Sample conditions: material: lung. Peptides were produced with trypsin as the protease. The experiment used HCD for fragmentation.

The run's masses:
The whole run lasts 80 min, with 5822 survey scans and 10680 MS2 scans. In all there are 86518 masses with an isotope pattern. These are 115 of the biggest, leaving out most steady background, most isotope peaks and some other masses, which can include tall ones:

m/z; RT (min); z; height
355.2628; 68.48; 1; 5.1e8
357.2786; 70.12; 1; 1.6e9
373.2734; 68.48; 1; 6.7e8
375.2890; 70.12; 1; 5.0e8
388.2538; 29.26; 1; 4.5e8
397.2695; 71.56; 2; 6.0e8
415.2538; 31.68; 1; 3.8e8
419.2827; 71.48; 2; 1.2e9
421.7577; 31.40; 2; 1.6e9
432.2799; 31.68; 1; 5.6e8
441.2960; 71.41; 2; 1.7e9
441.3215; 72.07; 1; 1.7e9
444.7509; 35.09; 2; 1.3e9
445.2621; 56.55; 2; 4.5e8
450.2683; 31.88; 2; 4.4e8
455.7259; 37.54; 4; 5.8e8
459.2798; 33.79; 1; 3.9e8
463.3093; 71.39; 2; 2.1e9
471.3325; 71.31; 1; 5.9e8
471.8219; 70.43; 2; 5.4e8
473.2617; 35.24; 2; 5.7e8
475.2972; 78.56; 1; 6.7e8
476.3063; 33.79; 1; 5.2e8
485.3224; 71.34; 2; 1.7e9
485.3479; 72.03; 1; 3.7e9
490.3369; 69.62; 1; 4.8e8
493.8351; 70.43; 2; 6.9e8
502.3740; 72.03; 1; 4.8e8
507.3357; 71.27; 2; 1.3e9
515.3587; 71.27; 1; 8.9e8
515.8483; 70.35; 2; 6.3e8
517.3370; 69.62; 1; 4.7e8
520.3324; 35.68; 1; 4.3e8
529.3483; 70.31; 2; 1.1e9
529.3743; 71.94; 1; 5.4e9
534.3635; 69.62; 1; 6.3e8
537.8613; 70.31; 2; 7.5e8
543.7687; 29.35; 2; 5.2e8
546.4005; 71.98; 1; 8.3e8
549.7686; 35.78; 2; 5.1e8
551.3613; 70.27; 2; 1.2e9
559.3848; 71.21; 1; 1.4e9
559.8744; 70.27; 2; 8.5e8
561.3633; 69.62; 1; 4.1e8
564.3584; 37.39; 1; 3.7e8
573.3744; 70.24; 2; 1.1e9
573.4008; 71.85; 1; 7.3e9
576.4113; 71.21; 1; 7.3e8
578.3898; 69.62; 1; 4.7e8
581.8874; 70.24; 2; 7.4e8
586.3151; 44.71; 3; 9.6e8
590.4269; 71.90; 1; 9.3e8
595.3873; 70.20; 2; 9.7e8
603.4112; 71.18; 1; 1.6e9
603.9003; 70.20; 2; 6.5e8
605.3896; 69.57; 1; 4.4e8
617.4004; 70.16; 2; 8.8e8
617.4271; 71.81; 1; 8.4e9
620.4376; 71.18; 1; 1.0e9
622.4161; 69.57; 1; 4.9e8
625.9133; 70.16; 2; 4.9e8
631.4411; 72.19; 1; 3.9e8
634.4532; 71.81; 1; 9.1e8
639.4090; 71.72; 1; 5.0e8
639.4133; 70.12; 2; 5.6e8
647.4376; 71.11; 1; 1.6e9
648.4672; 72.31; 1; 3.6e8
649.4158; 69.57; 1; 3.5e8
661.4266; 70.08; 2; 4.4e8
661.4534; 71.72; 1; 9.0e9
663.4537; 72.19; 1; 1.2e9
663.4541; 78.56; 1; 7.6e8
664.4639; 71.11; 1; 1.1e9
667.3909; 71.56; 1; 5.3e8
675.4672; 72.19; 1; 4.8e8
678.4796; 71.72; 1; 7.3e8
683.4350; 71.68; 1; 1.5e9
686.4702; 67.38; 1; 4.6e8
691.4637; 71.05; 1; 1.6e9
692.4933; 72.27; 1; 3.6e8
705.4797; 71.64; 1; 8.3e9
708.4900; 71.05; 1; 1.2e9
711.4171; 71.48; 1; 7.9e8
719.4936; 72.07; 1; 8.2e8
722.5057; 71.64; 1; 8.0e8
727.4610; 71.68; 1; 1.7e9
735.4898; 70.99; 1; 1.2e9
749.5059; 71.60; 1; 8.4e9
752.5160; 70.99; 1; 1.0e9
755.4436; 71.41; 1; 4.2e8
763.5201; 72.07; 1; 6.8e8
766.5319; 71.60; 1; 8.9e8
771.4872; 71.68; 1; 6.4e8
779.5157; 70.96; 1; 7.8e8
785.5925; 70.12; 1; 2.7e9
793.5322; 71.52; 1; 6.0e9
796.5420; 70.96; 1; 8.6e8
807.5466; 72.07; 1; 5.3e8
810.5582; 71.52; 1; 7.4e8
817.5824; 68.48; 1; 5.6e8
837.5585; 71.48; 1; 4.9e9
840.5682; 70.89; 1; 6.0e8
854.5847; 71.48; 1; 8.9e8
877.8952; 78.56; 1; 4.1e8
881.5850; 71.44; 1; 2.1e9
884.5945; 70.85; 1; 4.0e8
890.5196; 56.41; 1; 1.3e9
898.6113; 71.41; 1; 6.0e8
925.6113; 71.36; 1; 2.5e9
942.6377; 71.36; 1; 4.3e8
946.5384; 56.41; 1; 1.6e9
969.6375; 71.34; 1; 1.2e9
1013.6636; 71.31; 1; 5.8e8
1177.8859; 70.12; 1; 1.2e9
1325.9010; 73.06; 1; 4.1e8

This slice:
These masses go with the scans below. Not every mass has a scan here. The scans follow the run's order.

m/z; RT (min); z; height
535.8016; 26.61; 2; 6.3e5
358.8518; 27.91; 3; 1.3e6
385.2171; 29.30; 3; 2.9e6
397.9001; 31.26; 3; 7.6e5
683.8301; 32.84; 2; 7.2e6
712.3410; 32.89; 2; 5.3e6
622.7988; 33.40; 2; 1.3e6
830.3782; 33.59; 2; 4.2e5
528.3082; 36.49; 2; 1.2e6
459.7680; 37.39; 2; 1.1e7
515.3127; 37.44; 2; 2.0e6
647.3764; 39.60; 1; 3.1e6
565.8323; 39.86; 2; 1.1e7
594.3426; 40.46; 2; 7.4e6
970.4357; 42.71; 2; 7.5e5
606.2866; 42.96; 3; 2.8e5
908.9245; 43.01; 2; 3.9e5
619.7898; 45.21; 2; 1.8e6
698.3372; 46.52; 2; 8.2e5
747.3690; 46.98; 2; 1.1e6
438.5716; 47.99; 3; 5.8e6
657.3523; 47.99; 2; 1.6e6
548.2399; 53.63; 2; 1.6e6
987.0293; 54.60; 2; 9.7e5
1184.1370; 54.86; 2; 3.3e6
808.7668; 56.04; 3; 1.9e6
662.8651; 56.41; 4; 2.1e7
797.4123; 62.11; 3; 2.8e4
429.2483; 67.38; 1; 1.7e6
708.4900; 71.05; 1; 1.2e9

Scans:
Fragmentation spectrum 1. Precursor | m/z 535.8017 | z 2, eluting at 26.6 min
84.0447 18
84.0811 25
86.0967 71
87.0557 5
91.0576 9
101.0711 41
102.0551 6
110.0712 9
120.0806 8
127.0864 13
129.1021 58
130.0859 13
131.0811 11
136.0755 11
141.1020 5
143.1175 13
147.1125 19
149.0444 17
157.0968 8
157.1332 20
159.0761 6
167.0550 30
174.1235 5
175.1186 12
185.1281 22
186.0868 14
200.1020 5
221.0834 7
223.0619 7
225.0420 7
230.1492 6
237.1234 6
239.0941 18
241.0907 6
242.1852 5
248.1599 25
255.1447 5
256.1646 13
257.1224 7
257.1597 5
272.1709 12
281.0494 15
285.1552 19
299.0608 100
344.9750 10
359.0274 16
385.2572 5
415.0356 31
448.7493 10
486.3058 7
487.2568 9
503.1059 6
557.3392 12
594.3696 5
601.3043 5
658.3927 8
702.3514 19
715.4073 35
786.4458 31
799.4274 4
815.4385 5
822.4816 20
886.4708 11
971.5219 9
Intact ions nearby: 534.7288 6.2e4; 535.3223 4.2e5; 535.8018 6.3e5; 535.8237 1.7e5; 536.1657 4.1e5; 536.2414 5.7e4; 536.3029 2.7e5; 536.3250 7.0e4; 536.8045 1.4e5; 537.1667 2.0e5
Ions assigned:
175.1186: y1 +R
272.1709: y2 +P
385.2572: y3 +L
486.3058: y4 +T
557.3392: y5 +A
658.3927: y6 +T
715.4073: y7 +G
786.4458: y8 +A
971.5219: y10 +GQ
157.0968: b2 +VG
285.1552: b3 +Q
799.4274: b9
255.1447: y2-NH3
448.7493: y9-H2O++
129.1021: a2
257.1597: a3
257.1224: internal GQA
84.0447: imm(Q-NH3)
86.0967: imm(L/I)
101.0711: imm(Q)
Likeliest peptide: VGQAGTATLPR (high, 99%)

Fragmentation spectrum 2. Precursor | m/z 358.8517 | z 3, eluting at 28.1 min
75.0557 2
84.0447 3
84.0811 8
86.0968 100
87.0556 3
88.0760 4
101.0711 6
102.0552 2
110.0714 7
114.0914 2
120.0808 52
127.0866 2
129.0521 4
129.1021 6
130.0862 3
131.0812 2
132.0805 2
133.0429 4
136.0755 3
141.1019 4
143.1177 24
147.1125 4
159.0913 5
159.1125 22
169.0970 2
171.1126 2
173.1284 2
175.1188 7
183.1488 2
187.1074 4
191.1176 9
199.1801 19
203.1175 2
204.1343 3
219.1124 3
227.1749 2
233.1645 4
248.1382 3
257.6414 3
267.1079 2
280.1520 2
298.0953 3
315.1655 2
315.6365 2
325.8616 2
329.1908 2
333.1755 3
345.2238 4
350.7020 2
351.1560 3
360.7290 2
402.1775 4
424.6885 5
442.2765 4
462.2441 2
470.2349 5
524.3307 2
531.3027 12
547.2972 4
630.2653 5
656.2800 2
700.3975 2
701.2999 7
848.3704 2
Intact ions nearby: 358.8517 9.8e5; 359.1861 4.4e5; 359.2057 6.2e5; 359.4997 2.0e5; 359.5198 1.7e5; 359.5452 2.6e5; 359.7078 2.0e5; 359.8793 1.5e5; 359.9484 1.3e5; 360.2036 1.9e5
Ions assigned:
147.1125: y1 +K
333.1755: y2 +E[Carbamidomethyl]
470.2349: y3 +H
630.2653: y4 +C[Carbamidomethyl]
315.6365: y4++
701.2999: y5 +A
351.1560: y5++
848.3704: y6 +F
424.6885: y6++
227.1749: b2 +LI
129.1021: y1-H2O
130.0862: y1-NH3
315.1655: y2-H2O
199.1801: a2
191.1176: internal FA-CO
219.1124: internal FA
298.0953: internal C[Carbamidomethyl]H
84.0811: imm(K-NH3)
86.0968: imm(L/I)
110.0714: imm(H)
120.0808: imm(F)
133.0429: imm(C(cam))
Likeliest peptide: LIFAC[Carbamidomethyl]HE[Carbamidomethyl]K (medium, 75%); alternatively something else (very low, 25%)

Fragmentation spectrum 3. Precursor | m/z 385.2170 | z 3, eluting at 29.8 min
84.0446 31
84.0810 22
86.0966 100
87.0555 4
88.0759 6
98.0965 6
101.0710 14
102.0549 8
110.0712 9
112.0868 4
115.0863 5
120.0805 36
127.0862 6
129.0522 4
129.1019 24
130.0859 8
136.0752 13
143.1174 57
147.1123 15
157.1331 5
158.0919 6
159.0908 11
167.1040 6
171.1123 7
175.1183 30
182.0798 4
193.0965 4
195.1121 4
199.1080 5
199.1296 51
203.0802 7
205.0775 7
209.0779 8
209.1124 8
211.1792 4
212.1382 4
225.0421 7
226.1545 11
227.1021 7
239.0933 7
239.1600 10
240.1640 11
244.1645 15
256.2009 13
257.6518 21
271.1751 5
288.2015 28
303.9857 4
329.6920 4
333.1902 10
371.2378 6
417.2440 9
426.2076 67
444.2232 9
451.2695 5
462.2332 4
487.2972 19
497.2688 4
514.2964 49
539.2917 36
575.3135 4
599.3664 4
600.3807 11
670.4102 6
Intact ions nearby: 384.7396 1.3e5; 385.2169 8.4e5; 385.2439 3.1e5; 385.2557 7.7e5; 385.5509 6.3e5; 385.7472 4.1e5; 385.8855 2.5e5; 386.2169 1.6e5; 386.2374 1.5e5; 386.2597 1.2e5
Ions assigned:
175.1183: y1 +R
288.2015: y2 +L
417.2440: y3 +E
514.2964: y4 +P
257.6518: y4++
426.2076: b3 +[Carbamidomethyl]-RPD
539.2917: b4 +I
158.0919: y1-NH3
271.1751: y2-NH3
497.2688: y4-NH3
84.0446: imm(E-H2O)
86.0966: imm(L/I)
102.0549: imm(E)
112.0868: imm(R-NH3)
Likeliest peptide: [Carbamidomethyl]-RPDITPELR (medium, 65%); alternatively something else (very low, 35%)

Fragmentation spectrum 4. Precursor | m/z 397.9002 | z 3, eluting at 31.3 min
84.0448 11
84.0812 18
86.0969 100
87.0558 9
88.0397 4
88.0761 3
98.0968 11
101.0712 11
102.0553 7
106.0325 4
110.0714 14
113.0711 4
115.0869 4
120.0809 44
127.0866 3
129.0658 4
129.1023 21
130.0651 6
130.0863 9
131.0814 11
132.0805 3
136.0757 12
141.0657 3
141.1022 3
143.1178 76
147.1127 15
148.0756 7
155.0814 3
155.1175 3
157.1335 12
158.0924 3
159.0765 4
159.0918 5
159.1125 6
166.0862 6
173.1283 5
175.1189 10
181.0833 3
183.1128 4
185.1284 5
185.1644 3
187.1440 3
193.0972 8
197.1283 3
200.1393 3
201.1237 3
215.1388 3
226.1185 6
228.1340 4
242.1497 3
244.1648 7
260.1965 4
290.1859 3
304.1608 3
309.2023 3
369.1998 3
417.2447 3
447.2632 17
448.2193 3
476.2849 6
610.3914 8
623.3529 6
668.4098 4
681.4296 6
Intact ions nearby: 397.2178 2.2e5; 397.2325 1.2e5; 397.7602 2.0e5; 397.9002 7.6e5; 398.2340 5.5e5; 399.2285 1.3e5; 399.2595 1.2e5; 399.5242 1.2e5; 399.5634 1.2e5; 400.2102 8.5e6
Ions assigned:
147.1127: y1 +K
260.1965: y2 +L
159.1125: y3++ +G
668.4098: y6 +THL
447.2632: y8++ +PQ
228.1340: b2 +[Carbamidomethyl]-LG
129.1023: y1-H2O
130.0863: y1-NH3
143.1178: a1
200.1393: a2
129.0658: internal GA
226.1185: internal PQ
84.0448: imm(Q-NH3)
84.0812: imm(K-NH3)
86.0969: imm(L/I)
101.0712: imm(Q)
110.0714: imm(H)
Likeliest peptide: [Carbamidomethyl]-LGAPQTHLGLK (medium, 75%); alternatively something else (very low, 25%)

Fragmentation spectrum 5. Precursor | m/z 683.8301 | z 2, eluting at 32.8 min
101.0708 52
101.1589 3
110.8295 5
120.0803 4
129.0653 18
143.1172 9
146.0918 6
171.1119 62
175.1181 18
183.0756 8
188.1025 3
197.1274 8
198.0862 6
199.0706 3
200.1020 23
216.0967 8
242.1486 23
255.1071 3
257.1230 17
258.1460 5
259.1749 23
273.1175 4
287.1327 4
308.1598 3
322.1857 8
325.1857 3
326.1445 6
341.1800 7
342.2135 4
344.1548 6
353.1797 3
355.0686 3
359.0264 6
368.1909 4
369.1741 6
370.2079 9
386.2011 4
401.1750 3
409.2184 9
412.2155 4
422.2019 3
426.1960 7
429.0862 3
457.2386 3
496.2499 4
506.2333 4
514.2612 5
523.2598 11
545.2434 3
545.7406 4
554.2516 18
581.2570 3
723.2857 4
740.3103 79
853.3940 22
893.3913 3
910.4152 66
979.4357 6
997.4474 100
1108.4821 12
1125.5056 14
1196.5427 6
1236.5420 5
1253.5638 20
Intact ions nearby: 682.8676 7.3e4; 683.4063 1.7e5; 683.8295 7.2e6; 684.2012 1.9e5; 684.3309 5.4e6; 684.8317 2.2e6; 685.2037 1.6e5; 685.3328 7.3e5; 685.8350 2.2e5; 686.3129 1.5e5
Ions assigned:
175.1181: y1 +R
322.1857: y2 +F
409.2184: y3 +S
523.2598: y4 +N
740.3103: y6 +GC[Carbamidomethyl]
853.3940: y7 +L
910.4152: y8 +G
997.4474: y9 +S
1125.5056: y10 +Q
1196.5427: y11 +A
1253.5638: y12 +G
171.1119: b2 +IG
242.1486: b3 +A
370.2079: b4 +Q
457.2386: b5 +S
514.2612: b6 +G
506.2333: y4-NH3
723.2857: y6-NH3
893.3913: y8-NH3
979.4357: y9-H2O
1108.4821: y10-NH3
554.2516: y10-H2O++
1236.5420: y12-NH3
353.1797: b4-NH3
496.2499: b6-H2O
143.1172: a2
342.2135: a4
129.0653: internal GA
188.1025: internal QS-CO
198.0862: internal QS-H2O
200.1020: internal AQ
216.0967: internal QS
255.1071: internal QSG-H2O
257.1230: internal GAQ
258.1460: internal SGL
273.1175: internal QSG
287.1327: internal AQS
344.1548: internal GAQS
386.2011: internal QSGL
101.0708: imm(Q)
120.0803: imm(F)
Likeliest peptide: IGAQSGLGC[Carbamidomethyl]NSFR (high, 99%)

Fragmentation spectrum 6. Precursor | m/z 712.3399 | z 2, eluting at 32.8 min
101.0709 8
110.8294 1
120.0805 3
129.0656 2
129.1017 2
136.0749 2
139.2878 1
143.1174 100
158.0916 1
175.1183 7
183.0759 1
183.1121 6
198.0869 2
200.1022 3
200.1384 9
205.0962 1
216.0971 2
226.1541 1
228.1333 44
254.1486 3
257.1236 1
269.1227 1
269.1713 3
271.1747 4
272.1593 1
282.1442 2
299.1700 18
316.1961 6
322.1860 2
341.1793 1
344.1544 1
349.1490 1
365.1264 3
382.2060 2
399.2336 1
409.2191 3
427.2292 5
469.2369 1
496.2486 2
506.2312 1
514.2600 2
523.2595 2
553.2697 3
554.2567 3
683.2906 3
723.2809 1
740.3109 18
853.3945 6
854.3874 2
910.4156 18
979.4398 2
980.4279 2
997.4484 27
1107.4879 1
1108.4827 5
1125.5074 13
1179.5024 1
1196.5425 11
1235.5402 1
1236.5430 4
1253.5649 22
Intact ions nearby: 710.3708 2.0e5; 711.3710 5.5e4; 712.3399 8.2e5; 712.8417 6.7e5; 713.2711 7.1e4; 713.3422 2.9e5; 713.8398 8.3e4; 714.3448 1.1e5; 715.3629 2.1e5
Relative to scan 5, the neutral mass is about 57.02 Da heavier. The peaks in common include that scan's y4, y6, y7, y8, y9, y10, y11 and y12. Shifted by that mass: that scan's b2 to 228.1333, b3 to 299.1700, b4 to 427.2292, b5 to 514.2600.
Ions assigned:
175.1183: y1 +R
322.1860: y2 +F
409.2191: y3 +S
523.2595: y4 +N
683.2906: y5 +C[Carbamidomethyl]
740.3109: y6 +G
853.3945: y7 +L
910.4156: y8 +G
997.4484: y9 +S
1125.5074: y10 +Q
1196.5425: y11 +A
1253.5649: y12 +G
228.1333: b2 +[Carbamidomethyl]-IG
299.1700: b3 +A
427.2292: b4 +Q
514.2600: b5 +S
158.0916: y1-NH3
506.2312: y4-NH3
723.2809: y6-NH3
979.4398: y9-H2O
980.4279: y9-NH3
1107.4879: y10-H2O
1108.4827: y10-NH3
1236.5430: y12-NH3
496.2486: b5-H2O
553.2697: b6-H2O
554.2567: b6-NH3
143.1174: a1
200.1384: a2
271.1747: a3
399.2336: a4
129.0656: internal GA
198.0869: internal QS-H2O
200.1022: internal AQ
216.0971: internal QS
257.1236: internal GAQ
344.1544: internal GAQS
349.1490: internal NSF
101.0709: imm(Q)
120.0805: imm(F)
Likeliest peptide: [Carbamidomethyl]-IGAQSGLGC[Carbamidomethyl]NSFR (fairly high, 85%); alternatively something else (very low, 15%)

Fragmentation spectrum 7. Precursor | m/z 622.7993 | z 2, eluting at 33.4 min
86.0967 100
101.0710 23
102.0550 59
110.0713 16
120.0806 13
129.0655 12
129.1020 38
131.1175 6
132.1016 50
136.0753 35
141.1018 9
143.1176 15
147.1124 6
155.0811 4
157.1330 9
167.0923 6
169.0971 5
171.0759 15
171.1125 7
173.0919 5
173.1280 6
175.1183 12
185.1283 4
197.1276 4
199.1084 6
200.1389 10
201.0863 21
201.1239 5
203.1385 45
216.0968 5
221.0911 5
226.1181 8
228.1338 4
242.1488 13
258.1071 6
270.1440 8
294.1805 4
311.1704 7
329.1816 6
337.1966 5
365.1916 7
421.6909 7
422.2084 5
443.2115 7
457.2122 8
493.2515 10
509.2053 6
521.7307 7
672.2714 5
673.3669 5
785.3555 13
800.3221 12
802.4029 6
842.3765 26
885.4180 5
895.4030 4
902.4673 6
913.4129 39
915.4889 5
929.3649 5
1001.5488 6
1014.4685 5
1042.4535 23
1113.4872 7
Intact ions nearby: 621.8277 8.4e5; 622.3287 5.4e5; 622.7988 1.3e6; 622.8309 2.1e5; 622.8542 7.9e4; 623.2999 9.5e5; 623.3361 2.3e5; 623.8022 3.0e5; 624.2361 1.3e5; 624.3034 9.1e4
Ions assigned:
132.1016: y1 +L
203.1385: y2 +A
171.1125: b2 +IG
228.1338: b3 +G
365.1916: b4 +H
422.2084: b5 +G
493.2515: b6 +A
785.3555: b8 +EY
842.3765: b9 +G
421.6909: b9++
913.4129: b10 +A
457.2122: b10++
1042.4535: b11 +E
521.7307: b11++
1113.4872: b12 +A
185.1283: y2-H2O
895.4030: b10-H2O
143.1176: a2
200.1389: a3
337.1966: a4
885.4180: a10
101.0710: internal GA-CO
129.0655: internal GA
173.0919: internal AE-CO
201.0863: internal AE
221.0911: internal YG
258.1071: internal GAE
86.0967: imm(L/I)
102.0550: imm(E)
110.0713: imm(H)
136.0753: imm(Y)
Likeliest peptide: IGGHGAEYGAEAL (high, 99%)

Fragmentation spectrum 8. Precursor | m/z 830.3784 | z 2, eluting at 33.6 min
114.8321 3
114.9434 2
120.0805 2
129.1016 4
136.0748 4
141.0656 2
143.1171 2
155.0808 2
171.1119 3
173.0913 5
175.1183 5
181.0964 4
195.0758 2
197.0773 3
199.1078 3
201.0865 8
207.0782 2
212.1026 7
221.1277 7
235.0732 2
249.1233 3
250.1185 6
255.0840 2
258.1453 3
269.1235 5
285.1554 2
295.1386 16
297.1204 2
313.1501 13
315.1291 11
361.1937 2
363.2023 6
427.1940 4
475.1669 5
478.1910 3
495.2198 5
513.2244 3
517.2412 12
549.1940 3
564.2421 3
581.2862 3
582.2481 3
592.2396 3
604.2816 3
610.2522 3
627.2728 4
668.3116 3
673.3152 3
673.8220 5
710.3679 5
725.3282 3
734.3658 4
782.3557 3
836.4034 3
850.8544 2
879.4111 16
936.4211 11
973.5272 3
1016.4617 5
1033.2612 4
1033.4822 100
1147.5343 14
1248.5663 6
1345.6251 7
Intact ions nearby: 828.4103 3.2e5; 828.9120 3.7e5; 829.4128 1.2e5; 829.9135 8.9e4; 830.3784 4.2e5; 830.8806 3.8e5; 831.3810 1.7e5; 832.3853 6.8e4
Ions assigned:
175.1183: y1 +R
361.1937: y2 +W
581.2862: y4 +GY
668.3116: y5 +S
725.3282: y6 +G
782.3557: y7 +G
879.4111: y8 +P
936.4211: y9 +G
1033.4822: y10 +P
517.2412: y10++
1147.5343: y11 +N
1248.5663: y12 +T
1345.6251: y13 +P
673.3152: y13++
201.0865: b2 +AE
315.1291: b3 +N
513.2244: b5 +PT
627.2728: b6 +N
1016.4617: y10-NH3
297.1204: b3-H2O
495.2198: b5-H2O
610.2522: b6-NH3
173.0913: a2
155.0808: internal PG
171.1119: internal PT-CO
181.0964: internal PT-H2O
199.1078: internal PT
212.1026: internal NP
269.1235: internal NPG
295.1386: internal NPT-H2O
313.1501: internal NPT
427.1940: internal NPTN
136.0748: imm(Y)
Likeliest peptide: AENPTNPGPGGSGYWR (high, 99%)

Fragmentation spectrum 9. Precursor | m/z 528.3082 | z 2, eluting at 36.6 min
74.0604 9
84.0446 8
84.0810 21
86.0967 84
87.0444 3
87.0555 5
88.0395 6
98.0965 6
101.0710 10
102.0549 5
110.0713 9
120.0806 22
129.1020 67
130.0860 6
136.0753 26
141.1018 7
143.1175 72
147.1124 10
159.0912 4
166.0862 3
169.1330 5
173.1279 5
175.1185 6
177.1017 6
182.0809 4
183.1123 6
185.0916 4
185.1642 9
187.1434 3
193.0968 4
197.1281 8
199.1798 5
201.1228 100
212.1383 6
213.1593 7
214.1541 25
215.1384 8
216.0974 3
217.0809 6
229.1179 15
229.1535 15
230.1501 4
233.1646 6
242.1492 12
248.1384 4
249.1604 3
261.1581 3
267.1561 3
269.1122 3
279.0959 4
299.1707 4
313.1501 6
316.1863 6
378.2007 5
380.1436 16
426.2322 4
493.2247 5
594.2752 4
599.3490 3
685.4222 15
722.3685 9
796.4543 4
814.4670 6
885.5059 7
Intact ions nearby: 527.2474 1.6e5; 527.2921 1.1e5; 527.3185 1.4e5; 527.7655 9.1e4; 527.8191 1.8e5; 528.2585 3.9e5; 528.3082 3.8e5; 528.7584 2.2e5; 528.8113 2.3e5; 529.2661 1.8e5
Ions assigned:
147.1124: y1 +K
685.4222: y6
814.4670: y7 +E
885.5059: y8 +A
242.1492: b2 +[Carbamidomethyl]-LA
129.1020: y1-H2O
130.0860: y1-NH3
796.4543: y7-H2O
143.1175: a1
214.1541: a2
313.1501: internal PSQ
426.2322: internal PSQL
84.0446: imm(E-H2O)
84.0810: imm(K-NH3)
86.0967: imm(L/I)
101.0710: imm(Q)
102.0549: imm(E)
Likeliest peptide: [Carbamidomethyl]-LAEPSQLLK (medium, 65%); alternatively something else (very low, 35%)

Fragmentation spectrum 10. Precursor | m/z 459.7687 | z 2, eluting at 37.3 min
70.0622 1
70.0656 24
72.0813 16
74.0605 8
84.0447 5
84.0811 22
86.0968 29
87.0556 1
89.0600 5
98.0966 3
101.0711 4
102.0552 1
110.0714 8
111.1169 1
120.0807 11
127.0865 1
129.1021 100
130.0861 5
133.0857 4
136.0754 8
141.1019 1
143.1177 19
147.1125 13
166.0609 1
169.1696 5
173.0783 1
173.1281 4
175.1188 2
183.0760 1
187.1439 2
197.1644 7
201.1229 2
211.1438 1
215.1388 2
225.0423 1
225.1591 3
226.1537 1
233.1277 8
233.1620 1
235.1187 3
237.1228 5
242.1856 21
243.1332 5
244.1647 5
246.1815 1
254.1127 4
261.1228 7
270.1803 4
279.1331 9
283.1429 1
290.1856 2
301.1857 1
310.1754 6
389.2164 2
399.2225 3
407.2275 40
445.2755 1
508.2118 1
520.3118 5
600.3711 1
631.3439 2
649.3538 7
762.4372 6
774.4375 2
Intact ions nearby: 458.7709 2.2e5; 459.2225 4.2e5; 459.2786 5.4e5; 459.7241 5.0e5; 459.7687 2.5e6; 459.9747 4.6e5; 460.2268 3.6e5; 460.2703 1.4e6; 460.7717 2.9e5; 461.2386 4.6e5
Ions assigned:
147.1125: y1 +K
310.1754: y2 +Y
407.2275: y3 +P
520.3118: y4 +I
649.3538: y5 +E
270.1803: b2 +[Carbamidomethyl]-IV
399.2225: b3 +E
129.1021: y1-H2O
130.0861: y1-NH3
389.2164: y3-H2O
631.3439: y5-H2O
143.1177: a1
242.1856: a2
211.1438: internal IP
215.1388: internal EI-CO
233.1277: internal PY-CO
243.1332: internal EI
261.1228: internal PY
70.0656: imm(P)
72.0813: imm(V)
84.0447: imm(E-H2O)
84.0811: imm(K-NH3)
86.0968: imm(L/I)
102.0552: imm(E)
136.0754: imm(Y)
Likeliest peptide: [Carbamidomethyl]-IVEIPYK (very low, 35%); alternatively [Carbamidomethyl]-LVELPYK (very low, 35%); alternatively something else (very low, 30%)
I/L variants: identical fragment masses.

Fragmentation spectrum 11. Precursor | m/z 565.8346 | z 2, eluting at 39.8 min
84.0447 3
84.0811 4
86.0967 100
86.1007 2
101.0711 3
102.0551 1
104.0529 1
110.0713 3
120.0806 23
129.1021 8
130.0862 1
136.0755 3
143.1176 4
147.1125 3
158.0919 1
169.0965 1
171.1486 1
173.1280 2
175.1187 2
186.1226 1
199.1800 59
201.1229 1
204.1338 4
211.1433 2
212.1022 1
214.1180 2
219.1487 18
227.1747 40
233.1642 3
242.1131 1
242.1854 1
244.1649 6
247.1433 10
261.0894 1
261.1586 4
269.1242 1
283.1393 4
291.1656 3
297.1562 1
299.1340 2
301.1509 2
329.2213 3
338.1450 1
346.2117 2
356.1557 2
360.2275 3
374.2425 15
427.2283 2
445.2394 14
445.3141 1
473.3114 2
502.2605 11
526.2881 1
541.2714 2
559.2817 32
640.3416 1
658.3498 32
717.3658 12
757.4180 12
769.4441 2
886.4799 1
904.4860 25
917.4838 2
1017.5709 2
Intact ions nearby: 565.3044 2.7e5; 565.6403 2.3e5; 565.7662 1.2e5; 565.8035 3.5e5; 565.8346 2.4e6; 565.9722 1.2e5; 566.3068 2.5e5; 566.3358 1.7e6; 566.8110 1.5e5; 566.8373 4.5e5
Ions assigned:
147.1125: y1 +K
204.1338: y2 +G
291.1656: y3 +S
445.2394: y5 +PG
502.2605: y6 +G
559.2817: y7 +G
658.3498: y8 +V
757.4180: y9 +V
904.4860: y10 +F
1017.5709: y11 +I
227.1747: b2 +II
374.2425: b3 +F
473.3114: b4 +V
129.1021: y1-H2O
130.0862: y1-NH3
186.1226: y2-H2O
427.2283: y5-H2O
541.2714: y7-H2O
640.3416: y8-H2O
886.4799: y10-H2O
199.1800: a2
445.3141: a4
212.1022: internal GGP
214.1180: internal VGG
219.1487: internal FV-CO
233.1642: internal IF-CO
242.1131: internal PGS
247.1433: internal FV
261.1586: internal IF
269.1242: internal GGPG
299.1340: internal GPGS
346.2117: internal FVV
360.2275: internal IFV
84.0811: imm(K-NH3)
86.0967: imm(L/I)
120.0806: imm(F)
Likeliest peptide: IIFVVGGPGSGK (high, 99%)

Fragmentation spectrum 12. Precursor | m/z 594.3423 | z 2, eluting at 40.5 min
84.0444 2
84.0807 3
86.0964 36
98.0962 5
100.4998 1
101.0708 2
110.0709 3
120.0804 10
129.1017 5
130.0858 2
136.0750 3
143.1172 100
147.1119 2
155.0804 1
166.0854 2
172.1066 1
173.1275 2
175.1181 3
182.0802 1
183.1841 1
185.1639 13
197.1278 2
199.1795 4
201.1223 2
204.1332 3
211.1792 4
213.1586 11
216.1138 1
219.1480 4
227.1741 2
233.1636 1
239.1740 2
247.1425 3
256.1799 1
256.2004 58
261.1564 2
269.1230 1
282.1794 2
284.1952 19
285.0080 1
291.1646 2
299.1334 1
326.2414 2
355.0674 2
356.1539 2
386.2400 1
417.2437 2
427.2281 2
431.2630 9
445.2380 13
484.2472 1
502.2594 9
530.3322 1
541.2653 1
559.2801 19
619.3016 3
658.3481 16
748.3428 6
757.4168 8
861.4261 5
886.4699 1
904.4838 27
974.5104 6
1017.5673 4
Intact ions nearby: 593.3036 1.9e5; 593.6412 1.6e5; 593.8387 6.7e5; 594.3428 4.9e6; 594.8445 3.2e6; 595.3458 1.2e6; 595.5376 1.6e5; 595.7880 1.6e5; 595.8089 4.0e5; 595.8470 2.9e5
Against scan 11, this peptide measures about 57.02 Da heavier. Recurring here: that scan's y3, y5, y6, y7, y8, y9, y10 and y11. Shifted by that mass: that scan's b2 to 284.1952, b3 to 431.2630, b4 to 530.3322.
Ions assigned:
147.1119: y1 +K
204.1332: y2 +G
291.1646: y3 +S
445.2380: y5 +PG
502.2594: y6 +G
559.2801: y7 +G
658.3481: y8 +V
757.4168: y9 +V
904.4838: y10 +F
1017.5673: y11 +I
284.1952: b2 +[Carbamidomethyl]-II
431.2630: b3 +F
530.3322: b4 +V
129.1017: y1-H2O
130.0858: y1-NH3
427.2281: y5-H2O
484.2472: y6-H2O
541.2653: y7-H2O
886.4699: y10-H2O
143.1172: a1
256.2004: a2
155.0804: internal GP
219.1480: internal FV-CO
233.1636: internal IF-CO
247.1425: internal FV
261.1564: internal IF
269.1230: internal GGPG
299.1334: internal GPGS
84.0807: imm(K-NH3)
86.0964: imm(L/I)
120.0804: imm(F)
Likeliest peptide: [Carbamidomethyl]-IIFVVGGPGSGK (fairly high, 85%); alternatively something else (very low, 15%)

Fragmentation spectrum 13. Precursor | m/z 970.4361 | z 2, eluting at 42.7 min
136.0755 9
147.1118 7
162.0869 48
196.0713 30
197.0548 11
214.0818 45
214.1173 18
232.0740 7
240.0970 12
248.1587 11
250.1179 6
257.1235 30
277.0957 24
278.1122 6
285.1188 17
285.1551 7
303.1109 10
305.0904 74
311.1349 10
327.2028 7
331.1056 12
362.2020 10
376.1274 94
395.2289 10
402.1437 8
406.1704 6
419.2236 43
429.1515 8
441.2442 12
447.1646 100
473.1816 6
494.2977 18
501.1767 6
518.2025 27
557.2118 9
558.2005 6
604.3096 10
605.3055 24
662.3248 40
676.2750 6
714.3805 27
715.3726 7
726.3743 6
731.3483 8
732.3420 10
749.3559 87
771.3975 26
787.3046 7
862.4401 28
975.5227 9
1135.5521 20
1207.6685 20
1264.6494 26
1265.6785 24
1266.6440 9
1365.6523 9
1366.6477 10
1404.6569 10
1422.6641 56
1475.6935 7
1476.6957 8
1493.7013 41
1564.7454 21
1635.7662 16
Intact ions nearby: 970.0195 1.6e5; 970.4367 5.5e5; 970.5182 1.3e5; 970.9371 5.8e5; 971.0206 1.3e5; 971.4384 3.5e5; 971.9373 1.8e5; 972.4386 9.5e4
Ions assigned:
147.1118: y1 +K
248.1587: y2 +T
362.2020: y3 +N
419.2236: y4 +G
605.3055: y5 +W
662.3248: y6 +G
749.3559: y7 +S
862.4401: y8 +I
975.5227: y9 +L
1135.5521: y10 +C[Carbamidomethyl]
1365.6523: y12 +TE
1422.6641: y13 +G
1493.7013: y14 +A
1564.7454: y15 +A
1635.7662: y16 +A
305.0904: b2 +[Carbamidomethyl]-SC[Carbamidomethyl]
376.1274: b3 +A
447.1646: b4 +A
518.2025: b5 +A
676.2750: b7 +GT
731.3483: y7-H2O
1404.6569: y13-H2O
1475.6935: y14-H2O
429.1515: b4-H2O
557.2118: b6-H2O
787.3046: b8-H2O
277.0957: a2
214.1173: internal AAA
232.0740: internal C[Carbamidomethyl]A
303.1109: internal C[Carbamidomethyl]AA
1366.6477: y12 isotope
1476.6957: y14-H2O isotope
Likeliest peptide: [Carbamidomethyl]-SC[Carbamidomethyl]AAAGTEC[Carbamidomethyl]LISGWGNTK (medium, 75%); alternatively something else (very low, 25%)

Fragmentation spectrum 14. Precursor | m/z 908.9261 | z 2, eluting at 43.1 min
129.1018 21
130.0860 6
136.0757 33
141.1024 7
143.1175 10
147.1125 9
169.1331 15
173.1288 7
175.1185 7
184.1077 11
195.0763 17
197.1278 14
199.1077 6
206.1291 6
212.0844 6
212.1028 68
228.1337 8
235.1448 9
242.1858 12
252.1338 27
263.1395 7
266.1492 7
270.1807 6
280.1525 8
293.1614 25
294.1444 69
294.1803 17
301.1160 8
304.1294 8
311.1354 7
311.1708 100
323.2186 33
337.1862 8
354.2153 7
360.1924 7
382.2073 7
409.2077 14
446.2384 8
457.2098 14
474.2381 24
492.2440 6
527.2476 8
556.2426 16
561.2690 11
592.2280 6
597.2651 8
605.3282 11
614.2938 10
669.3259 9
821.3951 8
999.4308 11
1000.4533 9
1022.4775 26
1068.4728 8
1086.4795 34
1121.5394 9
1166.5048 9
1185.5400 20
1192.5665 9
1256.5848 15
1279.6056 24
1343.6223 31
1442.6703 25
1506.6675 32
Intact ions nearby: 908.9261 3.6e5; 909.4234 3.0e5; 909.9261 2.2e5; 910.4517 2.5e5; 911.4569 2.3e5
Ions assigned:
147.1125: y1 +K
294.1803: y2 +F
409.2077: y3 +D
556.2426: y4 +M[Oxidation]
669.3259: y5 +L
999.4308: y8 +NTD
1086.4795: y9 +S
1185.5400: y10 +V
1256.5848: y11 +A
1343.6223: y12 +S
1506.6675: y13 +Y
212.1028: b2 +NP
311.1708: b3 +V
474.2381: b4 +Y
561.2690: b5 +S
129.1018: y1-H2O
130.0860: y1-NH3
492.2440: y4-CH4SO
605.3282: y5-CH4SO
1022.4775: y9-CH4SO
1068.4728: y9-H2O
1121.5394: y10-CH4SO
1442.6703: y13-CH4SO
195.0763: b2-NH3
293.1614: b3-H2O
294.1444: b3-NH3
457.2098: b4-NH3
614.2938: b6-H2O
184.1077: a2
446.2384: a4
169.1331: internal PV-CO
197.1278: internal PV
235.1448: internal VY-CO
263.1395: internal VY
360.1924: internal PVY
136.0757: imm(Y)
Likeliest peptide: NPVYSAVSNTDLM[Oxidation]DFK (high, 99%)

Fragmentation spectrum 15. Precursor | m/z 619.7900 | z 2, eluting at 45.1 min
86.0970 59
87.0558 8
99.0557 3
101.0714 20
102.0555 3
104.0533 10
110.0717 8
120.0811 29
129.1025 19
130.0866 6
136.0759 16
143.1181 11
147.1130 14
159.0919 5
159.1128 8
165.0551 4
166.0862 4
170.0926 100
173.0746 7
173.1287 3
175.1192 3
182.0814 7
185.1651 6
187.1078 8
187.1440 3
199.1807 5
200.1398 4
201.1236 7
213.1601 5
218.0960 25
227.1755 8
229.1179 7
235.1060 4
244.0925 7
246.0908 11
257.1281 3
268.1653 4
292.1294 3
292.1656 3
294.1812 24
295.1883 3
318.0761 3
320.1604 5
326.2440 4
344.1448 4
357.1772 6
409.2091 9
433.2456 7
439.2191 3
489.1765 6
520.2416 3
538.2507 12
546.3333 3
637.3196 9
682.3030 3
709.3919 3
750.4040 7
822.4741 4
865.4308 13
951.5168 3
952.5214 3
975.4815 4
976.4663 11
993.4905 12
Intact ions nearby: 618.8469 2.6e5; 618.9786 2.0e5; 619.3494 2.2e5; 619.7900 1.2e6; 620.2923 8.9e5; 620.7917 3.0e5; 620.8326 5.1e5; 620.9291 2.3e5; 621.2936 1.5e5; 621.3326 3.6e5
Ions assigned:
147.1130: y1 +K
294.1812: y2 +F
409.2091: y3 +D
538.2507: y4 +E
637.3196: y5 +V
750.4040: y6 +L
865.4308: y7 +D
993.4905: y8 +Q
246.0908: b2 +NM
489.1765: b4 +QD
129.1025: y1-H2O
130.0866: y1-NH3
520.2416: y4-H2O
975.4815: y8-H2O
976.4663: y8-NH3
87.0558: a1
218.0960: a2
185.1651: internal LV-CO
201.1236: internal DL-CO
213.1601: internal LV
229.1179: internal DL
244.0925: internal QD
344.1448: internal VED
357.1772: internal QDL
86.0970: imm(L/I)
101.0714: imm(Q)
102.0555: imm(E)
104.0533: imm(M)
120.0811: imm(F)
Likeliest peptide: NMQDLVEDFK (medium, 75%); alternatively [Carbamidomethyl]-GMQDLVEDFK (very low, 10%)
More than one peptide fits the precursor and some of the fragments.

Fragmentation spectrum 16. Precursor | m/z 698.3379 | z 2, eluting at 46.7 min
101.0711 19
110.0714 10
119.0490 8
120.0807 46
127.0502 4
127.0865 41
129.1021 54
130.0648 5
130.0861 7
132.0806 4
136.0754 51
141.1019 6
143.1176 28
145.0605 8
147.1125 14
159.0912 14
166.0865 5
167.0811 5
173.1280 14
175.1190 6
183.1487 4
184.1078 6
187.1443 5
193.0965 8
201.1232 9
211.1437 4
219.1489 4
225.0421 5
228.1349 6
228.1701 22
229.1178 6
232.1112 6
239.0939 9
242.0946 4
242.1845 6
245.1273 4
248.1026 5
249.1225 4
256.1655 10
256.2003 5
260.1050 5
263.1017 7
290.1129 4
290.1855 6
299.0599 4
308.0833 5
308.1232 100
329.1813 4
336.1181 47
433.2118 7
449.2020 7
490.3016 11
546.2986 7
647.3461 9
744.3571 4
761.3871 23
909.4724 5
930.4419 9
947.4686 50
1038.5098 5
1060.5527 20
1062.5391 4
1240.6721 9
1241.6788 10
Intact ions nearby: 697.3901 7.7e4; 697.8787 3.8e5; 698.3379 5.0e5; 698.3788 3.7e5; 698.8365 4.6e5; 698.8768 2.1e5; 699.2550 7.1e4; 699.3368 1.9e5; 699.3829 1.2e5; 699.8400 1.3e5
Ions assigned:
175.1190: y1 +R
433.2118: y4 +NSG
546.2986: y5 +L
647.3461: y6 +T
761.3871: y7 +N
947.4686: y8 +W
1060.5527: y9 +I
336.1181: b2 +[Carbamidomethyl]-DY
449.2020: b3 +I
744.3571: y7-NH3
930.4419: y8-NH3
145.0605: a1
308.1232: a2
228.1349: internal LN
329.1813: internal NTL
136.0754: imm(Y)
159.0912: imm(W)
Likeliest peptide: [Carbamidomethyl]-DYIWNTLNSGR (medium, 65%); alternatively D[Carbamidomethyl]YIWNTLNSGR (very low, 5%); alternatively something else (very low, 30%)
Too few site-determining ions to place the modification firmly.

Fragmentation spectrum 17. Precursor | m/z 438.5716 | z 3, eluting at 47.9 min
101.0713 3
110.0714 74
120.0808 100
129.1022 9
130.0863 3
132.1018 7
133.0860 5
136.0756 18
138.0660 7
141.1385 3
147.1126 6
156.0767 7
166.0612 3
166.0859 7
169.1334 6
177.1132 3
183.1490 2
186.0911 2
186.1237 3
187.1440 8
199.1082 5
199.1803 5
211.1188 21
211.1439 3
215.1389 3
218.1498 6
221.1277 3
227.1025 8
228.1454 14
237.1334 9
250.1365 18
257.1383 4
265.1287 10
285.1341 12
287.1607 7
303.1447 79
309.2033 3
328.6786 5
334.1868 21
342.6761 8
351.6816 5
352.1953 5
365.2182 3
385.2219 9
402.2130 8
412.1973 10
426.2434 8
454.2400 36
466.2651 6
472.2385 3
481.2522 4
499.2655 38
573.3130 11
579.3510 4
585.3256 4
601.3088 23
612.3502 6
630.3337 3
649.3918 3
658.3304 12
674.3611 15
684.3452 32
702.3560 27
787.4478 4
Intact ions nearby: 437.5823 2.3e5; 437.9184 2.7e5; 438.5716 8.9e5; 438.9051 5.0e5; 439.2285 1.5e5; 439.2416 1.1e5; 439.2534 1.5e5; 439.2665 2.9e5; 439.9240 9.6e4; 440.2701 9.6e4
Ions assigned:
166.0859: y1 +F
303.1447: y2 +H
402.2130: y3 +V
499.2655: y4 +P
250.1365: y4++
612.3502: y5 +L
228.1454: b2 +AR
454.2400: b4 +PE
601.3088: b5 +F
702.3560: b6 +T
351.6816: b6++
285.1341: y2-H2O
481.2522: y4-H2O
211.1188: b2-NH3
684.3452: b6-H2O
342.6761: b6-H2O++
426.2434: a4
573.3130: a5
674.3611: a6
183.1490: internal LP-CO
187.1440: internal TL-CO
199.1082: internal PE-CO
211.1439: internal LP
215.1389: internal TL
227.1025: internal PE
237.1334: internal VH
334.1868: internal PVH
110.0714: imm(H)
120.0808: imm(F)
Likeliest peptide: ARPEFTLPVHF (high, 99%)

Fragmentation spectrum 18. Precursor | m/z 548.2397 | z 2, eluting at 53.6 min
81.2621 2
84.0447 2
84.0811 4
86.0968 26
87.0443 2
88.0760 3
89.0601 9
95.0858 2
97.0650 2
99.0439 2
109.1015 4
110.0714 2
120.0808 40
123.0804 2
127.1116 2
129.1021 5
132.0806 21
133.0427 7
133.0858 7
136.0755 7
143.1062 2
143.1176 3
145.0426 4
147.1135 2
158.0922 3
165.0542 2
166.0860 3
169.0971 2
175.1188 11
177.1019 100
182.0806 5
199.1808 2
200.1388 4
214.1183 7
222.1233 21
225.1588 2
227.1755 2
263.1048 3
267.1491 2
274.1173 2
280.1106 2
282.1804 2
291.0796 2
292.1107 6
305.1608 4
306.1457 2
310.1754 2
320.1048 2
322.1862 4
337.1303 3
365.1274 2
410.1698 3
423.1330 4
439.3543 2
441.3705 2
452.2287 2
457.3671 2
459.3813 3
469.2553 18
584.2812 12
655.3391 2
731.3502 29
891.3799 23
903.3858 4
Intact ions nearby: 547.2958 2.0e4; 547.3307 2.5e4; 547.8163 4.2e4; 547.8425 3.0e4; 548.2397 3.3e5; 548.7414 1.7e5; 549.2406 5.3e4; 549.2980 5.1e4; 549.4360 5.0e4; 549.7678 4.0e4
Ions assigned:
175.1188: y1 +R
322.1862: y2 +F
469.2553: y3 +F
584.2812: y4 +D
731.3502: y5 +F
891.3799: y6 +C[Carbamidomethyl]
365.1274: b2 +[Carbamidomethyl]-FC[Carbamidomethyl]
158.0922: y1-NH3
305.1608: y2-NH3
452.2287: y3-NH3
177.1019: a1
337.1303: a2
263.1048: internal FD
410.1698: internal FDF
423.1330: internal C[Carbamidomethyl]FD
120.0808: imm(F)
133.0427: imm(C(cam))
Likeliest peptide: [Carbamidomethyl]-FC[Carbamidomethyl]FDFFR (fairly high, 90%)

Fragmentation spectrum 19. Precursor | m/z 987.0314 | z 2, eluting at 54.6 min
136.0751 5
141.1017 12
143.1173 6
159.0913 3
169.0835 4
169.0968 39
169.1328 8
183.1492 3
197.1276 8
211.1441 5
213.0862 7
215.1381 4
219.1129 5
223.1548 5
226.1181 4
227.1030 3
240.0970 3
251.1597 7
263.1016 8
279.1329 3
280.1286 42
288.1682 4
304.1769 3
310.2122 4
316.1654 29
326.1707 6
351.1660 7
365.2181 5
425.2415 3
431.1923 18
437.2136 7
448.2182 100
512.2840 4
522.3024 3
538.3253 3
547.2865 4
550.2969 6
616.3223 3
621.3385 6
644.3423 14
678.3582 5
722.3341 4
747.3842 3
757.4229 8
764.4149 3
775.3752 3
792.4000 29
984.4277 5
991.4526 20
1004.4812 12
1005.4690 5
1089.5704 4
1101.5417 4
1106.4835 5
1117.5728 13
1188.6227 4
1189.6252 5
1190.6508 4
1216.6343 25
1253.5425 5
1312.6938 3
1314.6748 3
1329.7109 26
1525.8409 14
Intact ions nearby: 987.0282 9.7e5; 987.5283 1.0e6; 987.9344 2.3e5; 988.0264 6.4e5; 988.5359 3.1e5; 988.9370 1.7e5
Ions assigned:
280.1286: y2 +FN
351.1660: y3 +A
448.2182: y4 +P
547.2865: y5 +V
644.3423: y6 +P
757.4229: y7 +L
437.2136: b4
550.2969: b5 +L
621.3385: b6 +A
678.3582: b7 +G
792.4000: b8 +N
1004.4812: b10 +PD
1117.5728: b11 +L
1216.6343: b12 +V
1329.7109: b13 +L
1525.8409: b15 +PV
263.1016: y2-NH3
431.1923: y4-NH3
304.1769: b3-H2O
775.3752: b8-NH3
1312.6938: b13-NH3
223.1548: a2
522.3024: a5
1089.5704: a11
141.1017: internal PA-CO
169.0968: internal PA
169.1328: internal PV-CO
183.1492: internal LP-CO
197.1276: internal PV
211.1441: internal LP
213.0862: internal PD
219.1129: internal AF
310.2122: internal VLP
316.1654: internal PAF
326.1707: internal PDL
365.2181: internal PVPA
425.2415: internal PDLV
512.2840: internal PVPAF
538.3253: internal PDLVL
Likeliest peptide: HIADLAGNPDLVLPVPAFN (high, 99%)

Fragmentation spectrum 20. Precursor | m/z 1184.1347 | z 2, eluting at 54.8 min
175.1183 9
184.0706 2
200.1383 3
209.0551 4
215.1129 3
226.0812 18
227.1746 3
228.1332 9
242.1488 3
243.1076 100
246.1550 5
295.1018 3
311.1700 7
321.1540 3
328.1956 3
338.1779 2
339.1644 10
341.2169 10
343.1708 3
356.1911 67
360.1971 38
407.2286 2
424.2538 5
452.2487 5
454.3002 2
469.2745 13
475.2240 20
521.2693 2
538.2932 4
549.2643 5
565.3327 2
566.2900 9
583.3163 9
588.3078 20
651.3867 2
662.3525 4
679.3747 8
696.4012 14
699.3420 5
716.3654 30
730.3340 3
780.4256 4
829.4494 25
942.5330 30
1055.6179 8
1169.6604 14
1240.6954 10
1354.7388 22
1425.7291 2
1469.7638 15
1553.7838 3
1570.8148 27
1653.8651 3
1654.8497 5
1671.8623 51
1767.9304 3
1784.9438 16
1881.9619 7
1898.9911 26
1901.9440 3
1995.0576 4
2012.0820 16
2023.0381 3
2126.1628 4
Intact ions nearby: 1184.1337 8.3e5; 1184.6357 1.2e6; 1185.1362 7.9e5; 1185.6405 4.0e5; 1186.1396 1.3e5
Ions assigned:
175.1183: y1 +R
246.1550: y2 +A
360.1971: y3 +N
475.2240: y4 +D
588.3078: y5 +I
716.3654: y6 +Q
829.4494: y7 +L
942.5330: y8 +L
1055.6179: y9 +I
1169.6604: y10 +N
1240.6954: y11 +A
1354.7388: y12 +N
1469.7638: y13 +D
1570.8148: y14 +T
1671.8623: y15 +T
1784.9438: y16 +L
1898.9911: y17 +N
2012.0820: y18 +L
243.1076: b2 +NQ
356.1911: b3 +I
469.2745: b4 +L
583.3163: b5 +N
696.4012: b6 +L
1425.7291: b13
343.1708: y3-NH3
699.3420: y6-NH3
1553.7838: y14-NH3
1767.9304: y16-NH3
1881.9619: y17-NH3
1995.0576: y18-NH3
226.0812: b2-NH3
338.1779: b3-H2O
339.1644: b3-NH3
452.2487: b4-NH3
566.2900: b5-NH3
679.3747: b6-NH3
780.4256: b7-NH3
215.1129: a2
328.1956: a3
200.1383: internal LN-CO
227.1746: internal IL
228.1332: internal LN
242.1488: internal QI
341.2169: internal ILN
454.3002: internal ILNL
Likeliest peptide: NQILNLTTDNANILLQIDNAR (high, 99%)

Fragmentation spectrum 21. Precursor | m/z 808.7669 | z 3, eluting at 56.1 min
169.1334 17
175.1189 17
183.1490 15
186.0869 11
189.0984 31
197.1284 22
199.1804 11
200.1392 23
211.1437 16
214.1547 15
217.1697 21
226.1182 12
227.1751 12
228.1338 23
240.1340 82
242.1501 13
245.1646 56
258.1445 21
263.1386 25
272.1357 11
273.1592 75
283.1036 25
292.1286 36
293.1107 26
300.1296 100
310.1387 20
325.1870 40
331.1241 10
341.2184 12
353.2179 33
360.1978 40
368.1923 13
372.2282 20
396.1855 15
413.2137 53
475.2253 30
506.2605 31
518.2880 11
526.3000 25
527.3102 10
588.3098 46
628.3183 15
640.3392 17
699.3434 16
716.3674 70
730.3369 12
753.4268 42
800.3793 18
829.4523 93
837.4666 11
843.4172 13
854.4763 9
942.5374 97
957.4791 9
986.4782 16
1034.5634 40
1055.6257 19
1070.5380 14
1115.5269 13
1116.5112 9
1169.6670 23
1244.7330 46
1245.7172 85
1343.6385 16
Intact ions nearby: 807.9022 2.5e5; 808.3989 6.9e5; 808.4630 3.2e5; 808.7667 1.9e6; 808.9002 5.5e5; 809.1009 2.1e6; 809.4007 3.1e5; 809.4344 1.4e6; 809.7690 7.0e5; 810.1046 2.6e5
Compared with scan 20, the neutral mass is about 57.02 Da heavier. The peaks in common include scan 20's y3, y4, y5, y6, y7, y8, y9 and y10. Shifted by that mass: that scan's b2 to 300.1296, b3 to 413.2137, b4 to 526.3000, b5 to 640.3392, b6 to 753.4268.
Ions assigned:
175.1189: y1 +R
360.1978: y3 +NA
475.2253: y4 +D
588.3098: y5 +I
716.3674: y6 +Q
829.4523: y7 +L
942.5374: y8 +L
1055.6257: y9 +I
1169.6670: y10 +N
300.1296: b2 +[Carbamidomethyl]-NQ
413.2137: b3 +I
526.3000: b4 +L
640.3392: b5 +N
753.4268: b6 +L
854.4763: b7 +T
1070.5380: b9 +TD
699.3434: y6-NH3
283.1036: b2-NH3
396.1855: b3-NH3
272.1357: a2
186.0869: internal NA
199.1804: internal IL-CO
200.1392: internal LN-CO
214.1547: internal QI-CO
227.1751: internal IL
228.1338: internal LN
242.1501: internal QI
331.1241: internal TDN
341.2184: internal ILN
Likeliest peptide: [Carbamidomethyl]-NQILNLTTDNANILLQIDNAR (medium, 65%); alternatively something else (very low, 35%)

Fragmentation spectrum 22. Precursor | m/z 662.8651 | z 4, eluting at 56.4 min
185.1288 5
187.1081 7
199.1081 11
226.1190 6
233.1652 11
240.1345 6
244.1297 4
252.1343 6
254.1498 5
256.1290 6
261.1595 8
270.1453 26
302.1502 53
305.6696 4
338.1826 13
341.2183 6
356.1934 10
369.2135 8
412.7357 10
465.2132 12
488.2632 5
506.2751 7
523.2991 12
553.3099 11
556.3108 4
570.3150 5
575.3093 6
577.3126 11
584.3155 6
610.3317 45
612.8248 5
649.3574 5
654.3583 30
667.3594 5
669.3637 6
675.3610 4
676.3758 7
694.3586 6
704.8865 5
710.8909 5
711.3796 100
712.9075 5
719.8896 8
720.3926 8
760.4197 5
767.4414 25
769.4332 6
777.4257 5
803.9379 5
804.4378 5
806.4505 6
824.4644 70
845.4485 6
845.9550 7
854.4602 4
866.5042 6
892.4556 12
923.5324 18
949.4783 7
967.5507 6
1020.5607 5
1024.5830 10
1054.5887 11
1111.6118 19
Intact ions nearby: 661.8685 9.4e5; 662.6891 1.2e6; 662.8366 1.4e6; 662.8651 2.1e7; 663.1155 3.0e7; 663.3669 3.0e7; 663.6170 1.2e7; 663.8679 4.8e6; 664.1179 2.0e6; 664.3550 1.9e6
Ions assigned:
654.3583: y4
711.3796: y5 +G
356.1934: y5++
824.4644: y6 +L
412.7357: y6++
694.3586: y5-NH3
341.2183: internal GLAV
Likeliest peptide: YELGSGLAVLRSHEPLTLGRWHR as its M+1 isotope (very low, 35%); alternatively something else (medium, 65%)

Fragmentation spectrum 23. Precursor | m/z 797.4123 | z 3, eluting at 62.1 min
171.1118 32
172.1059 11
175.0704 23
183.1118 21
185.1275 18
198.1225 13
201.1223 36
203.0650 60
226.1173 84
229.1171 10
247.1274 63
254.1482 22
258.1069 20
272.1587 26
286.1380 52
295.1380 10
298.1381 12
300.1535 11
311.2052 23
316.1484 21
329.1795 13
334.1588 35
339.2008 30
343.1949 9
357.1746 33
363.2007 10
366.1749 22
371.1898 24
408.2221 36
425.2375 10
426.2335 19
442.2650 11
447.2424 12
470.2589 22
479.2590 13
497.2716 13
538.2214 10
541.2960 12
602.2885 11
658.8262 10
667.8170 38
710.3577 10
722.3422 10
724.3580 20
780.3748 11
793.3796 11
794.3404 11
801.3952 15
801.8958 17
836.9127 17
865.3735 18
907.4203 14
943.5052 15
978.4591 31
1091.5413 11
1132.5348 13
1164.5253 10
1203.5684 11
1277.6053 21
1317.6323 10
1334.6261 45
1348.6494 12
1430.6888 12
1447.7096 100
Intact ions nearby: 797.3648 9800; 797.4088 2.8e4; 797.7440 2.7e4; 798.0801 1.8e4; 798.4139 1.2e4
Ions assigned:
247.1274: y2 +DL
334.1588: y3 +S
447.2424: y4 +L
943.5052: y10
171.1118: b2 +VA
286.1380: b3 +D
357.1746: b4 +A
470.2589: b5 +L
541.2960: b6 +A
1334.6261: b14
667.8170: b14++
1447.7096: b15 +L
724.3580: b15++
801.3952: b17++ +PG
836.9127: b18++ +A
229.1171: y2-H2O
316.1484: y3-H2O
1430.6888: b15-NH3
329.1795: a4
442.2650: a5
175.0704: internal SD-CO
183.1118: internal LS-H2O
185.1275: internal AL
201.1223: internal LS
203.0650: internal SD
226.1173: internal PGA
254.1482: internal ALS-H2O
258.1069: internal ADA
272.1587: internal ALS
300.1535: internal DAL
339.2008: internal LPGA
343.1949: internal ALSA
366.1749: internal HLD
371.1898: internal ADAL
426.2335: internal PGALS
497.2716: internal PGALSA
801.8958: b17++ isotope
Likeliest peptide: VADALANAAGHLDDLPGALSALSDL (high, 99%)

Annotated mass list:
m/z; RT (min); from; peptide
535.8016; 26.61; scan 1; VGQAGTATLPR
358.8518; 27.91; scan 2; LIFAC[Carbamidomethyl]HE[Carbamidomethyl]K (uncertain)
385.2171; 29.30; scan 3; [Carbamidomethyl]-RPDITPELR (uncertain)
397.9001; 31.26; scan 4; [Carbamidomethyl]-LGAPQTHLGLK (uncertain)
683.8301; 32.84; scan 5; IGAQSGLGC[Carbamidomethyl]NSFR
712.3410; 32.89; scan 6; [Carbamidomethyl]-IGAQSGLGC[Carbamidomethyl]NSFR
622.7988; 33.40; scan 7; IGGHGAEYGAEAL
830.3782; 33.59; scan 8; AENPTNPGPGGSGYWR
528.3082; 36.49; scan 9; [Carbamidomethyl]-LAEPSQLLK (uncertain)
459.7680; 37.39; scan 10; [Carbamidomethyl]-IVEIPYK (only a guess)
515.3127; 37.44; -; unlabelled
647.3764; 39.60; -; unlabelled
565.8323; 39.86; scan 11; IIFVVGGPGSGK
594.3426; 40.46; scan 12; [Carbamidomethyl]-IIFVVGGPGSGK
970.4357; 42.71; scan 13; [Carbamidomethyl]-SC[Carbamidomethyl]AAAGTEC[Carbamidomethyl]LISGWGNTK (uncertain)
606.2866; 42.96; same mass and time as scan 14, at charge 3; NPVYSAVSNTDLM[Oxidation]DFK
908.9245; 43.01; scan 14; NPVYSAVSNTDLM[Oxidation]DFK
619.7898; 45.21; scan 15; NMQDLVEDFK (uncertain)
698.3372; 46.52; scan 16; [Carbamidomethyl]-DYIWNTLNSGR (uncertain)
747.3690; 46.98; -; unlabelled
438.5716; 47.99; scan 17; ARPEFTLPVHF
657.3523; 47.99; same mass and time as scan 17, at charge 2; ARPEFTLPVHF
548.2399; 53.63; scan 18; [Carbamidomethyl]-FC[Carbamidomethyl]FDFFR
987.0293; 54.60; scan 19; HIADLAGNPDLVLPVPAFN
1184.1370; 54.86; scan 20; NQILNLTTDNANILLQIDNAR
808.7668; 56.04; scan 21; [Carbamidomethyl]-NQILNLTTDNANILLQIDNAR (uncertain)
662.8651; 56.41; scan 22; YELGSGLAVLRSHEPLTLGRWHR as its M+1 isotope (only a guess)
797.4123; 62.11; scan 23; VADALANAAGHLDDLPGALSALSDL
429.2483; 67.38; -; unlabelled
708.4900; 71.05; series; likely an ethoxylated polymer, in a series with steps of C2H4O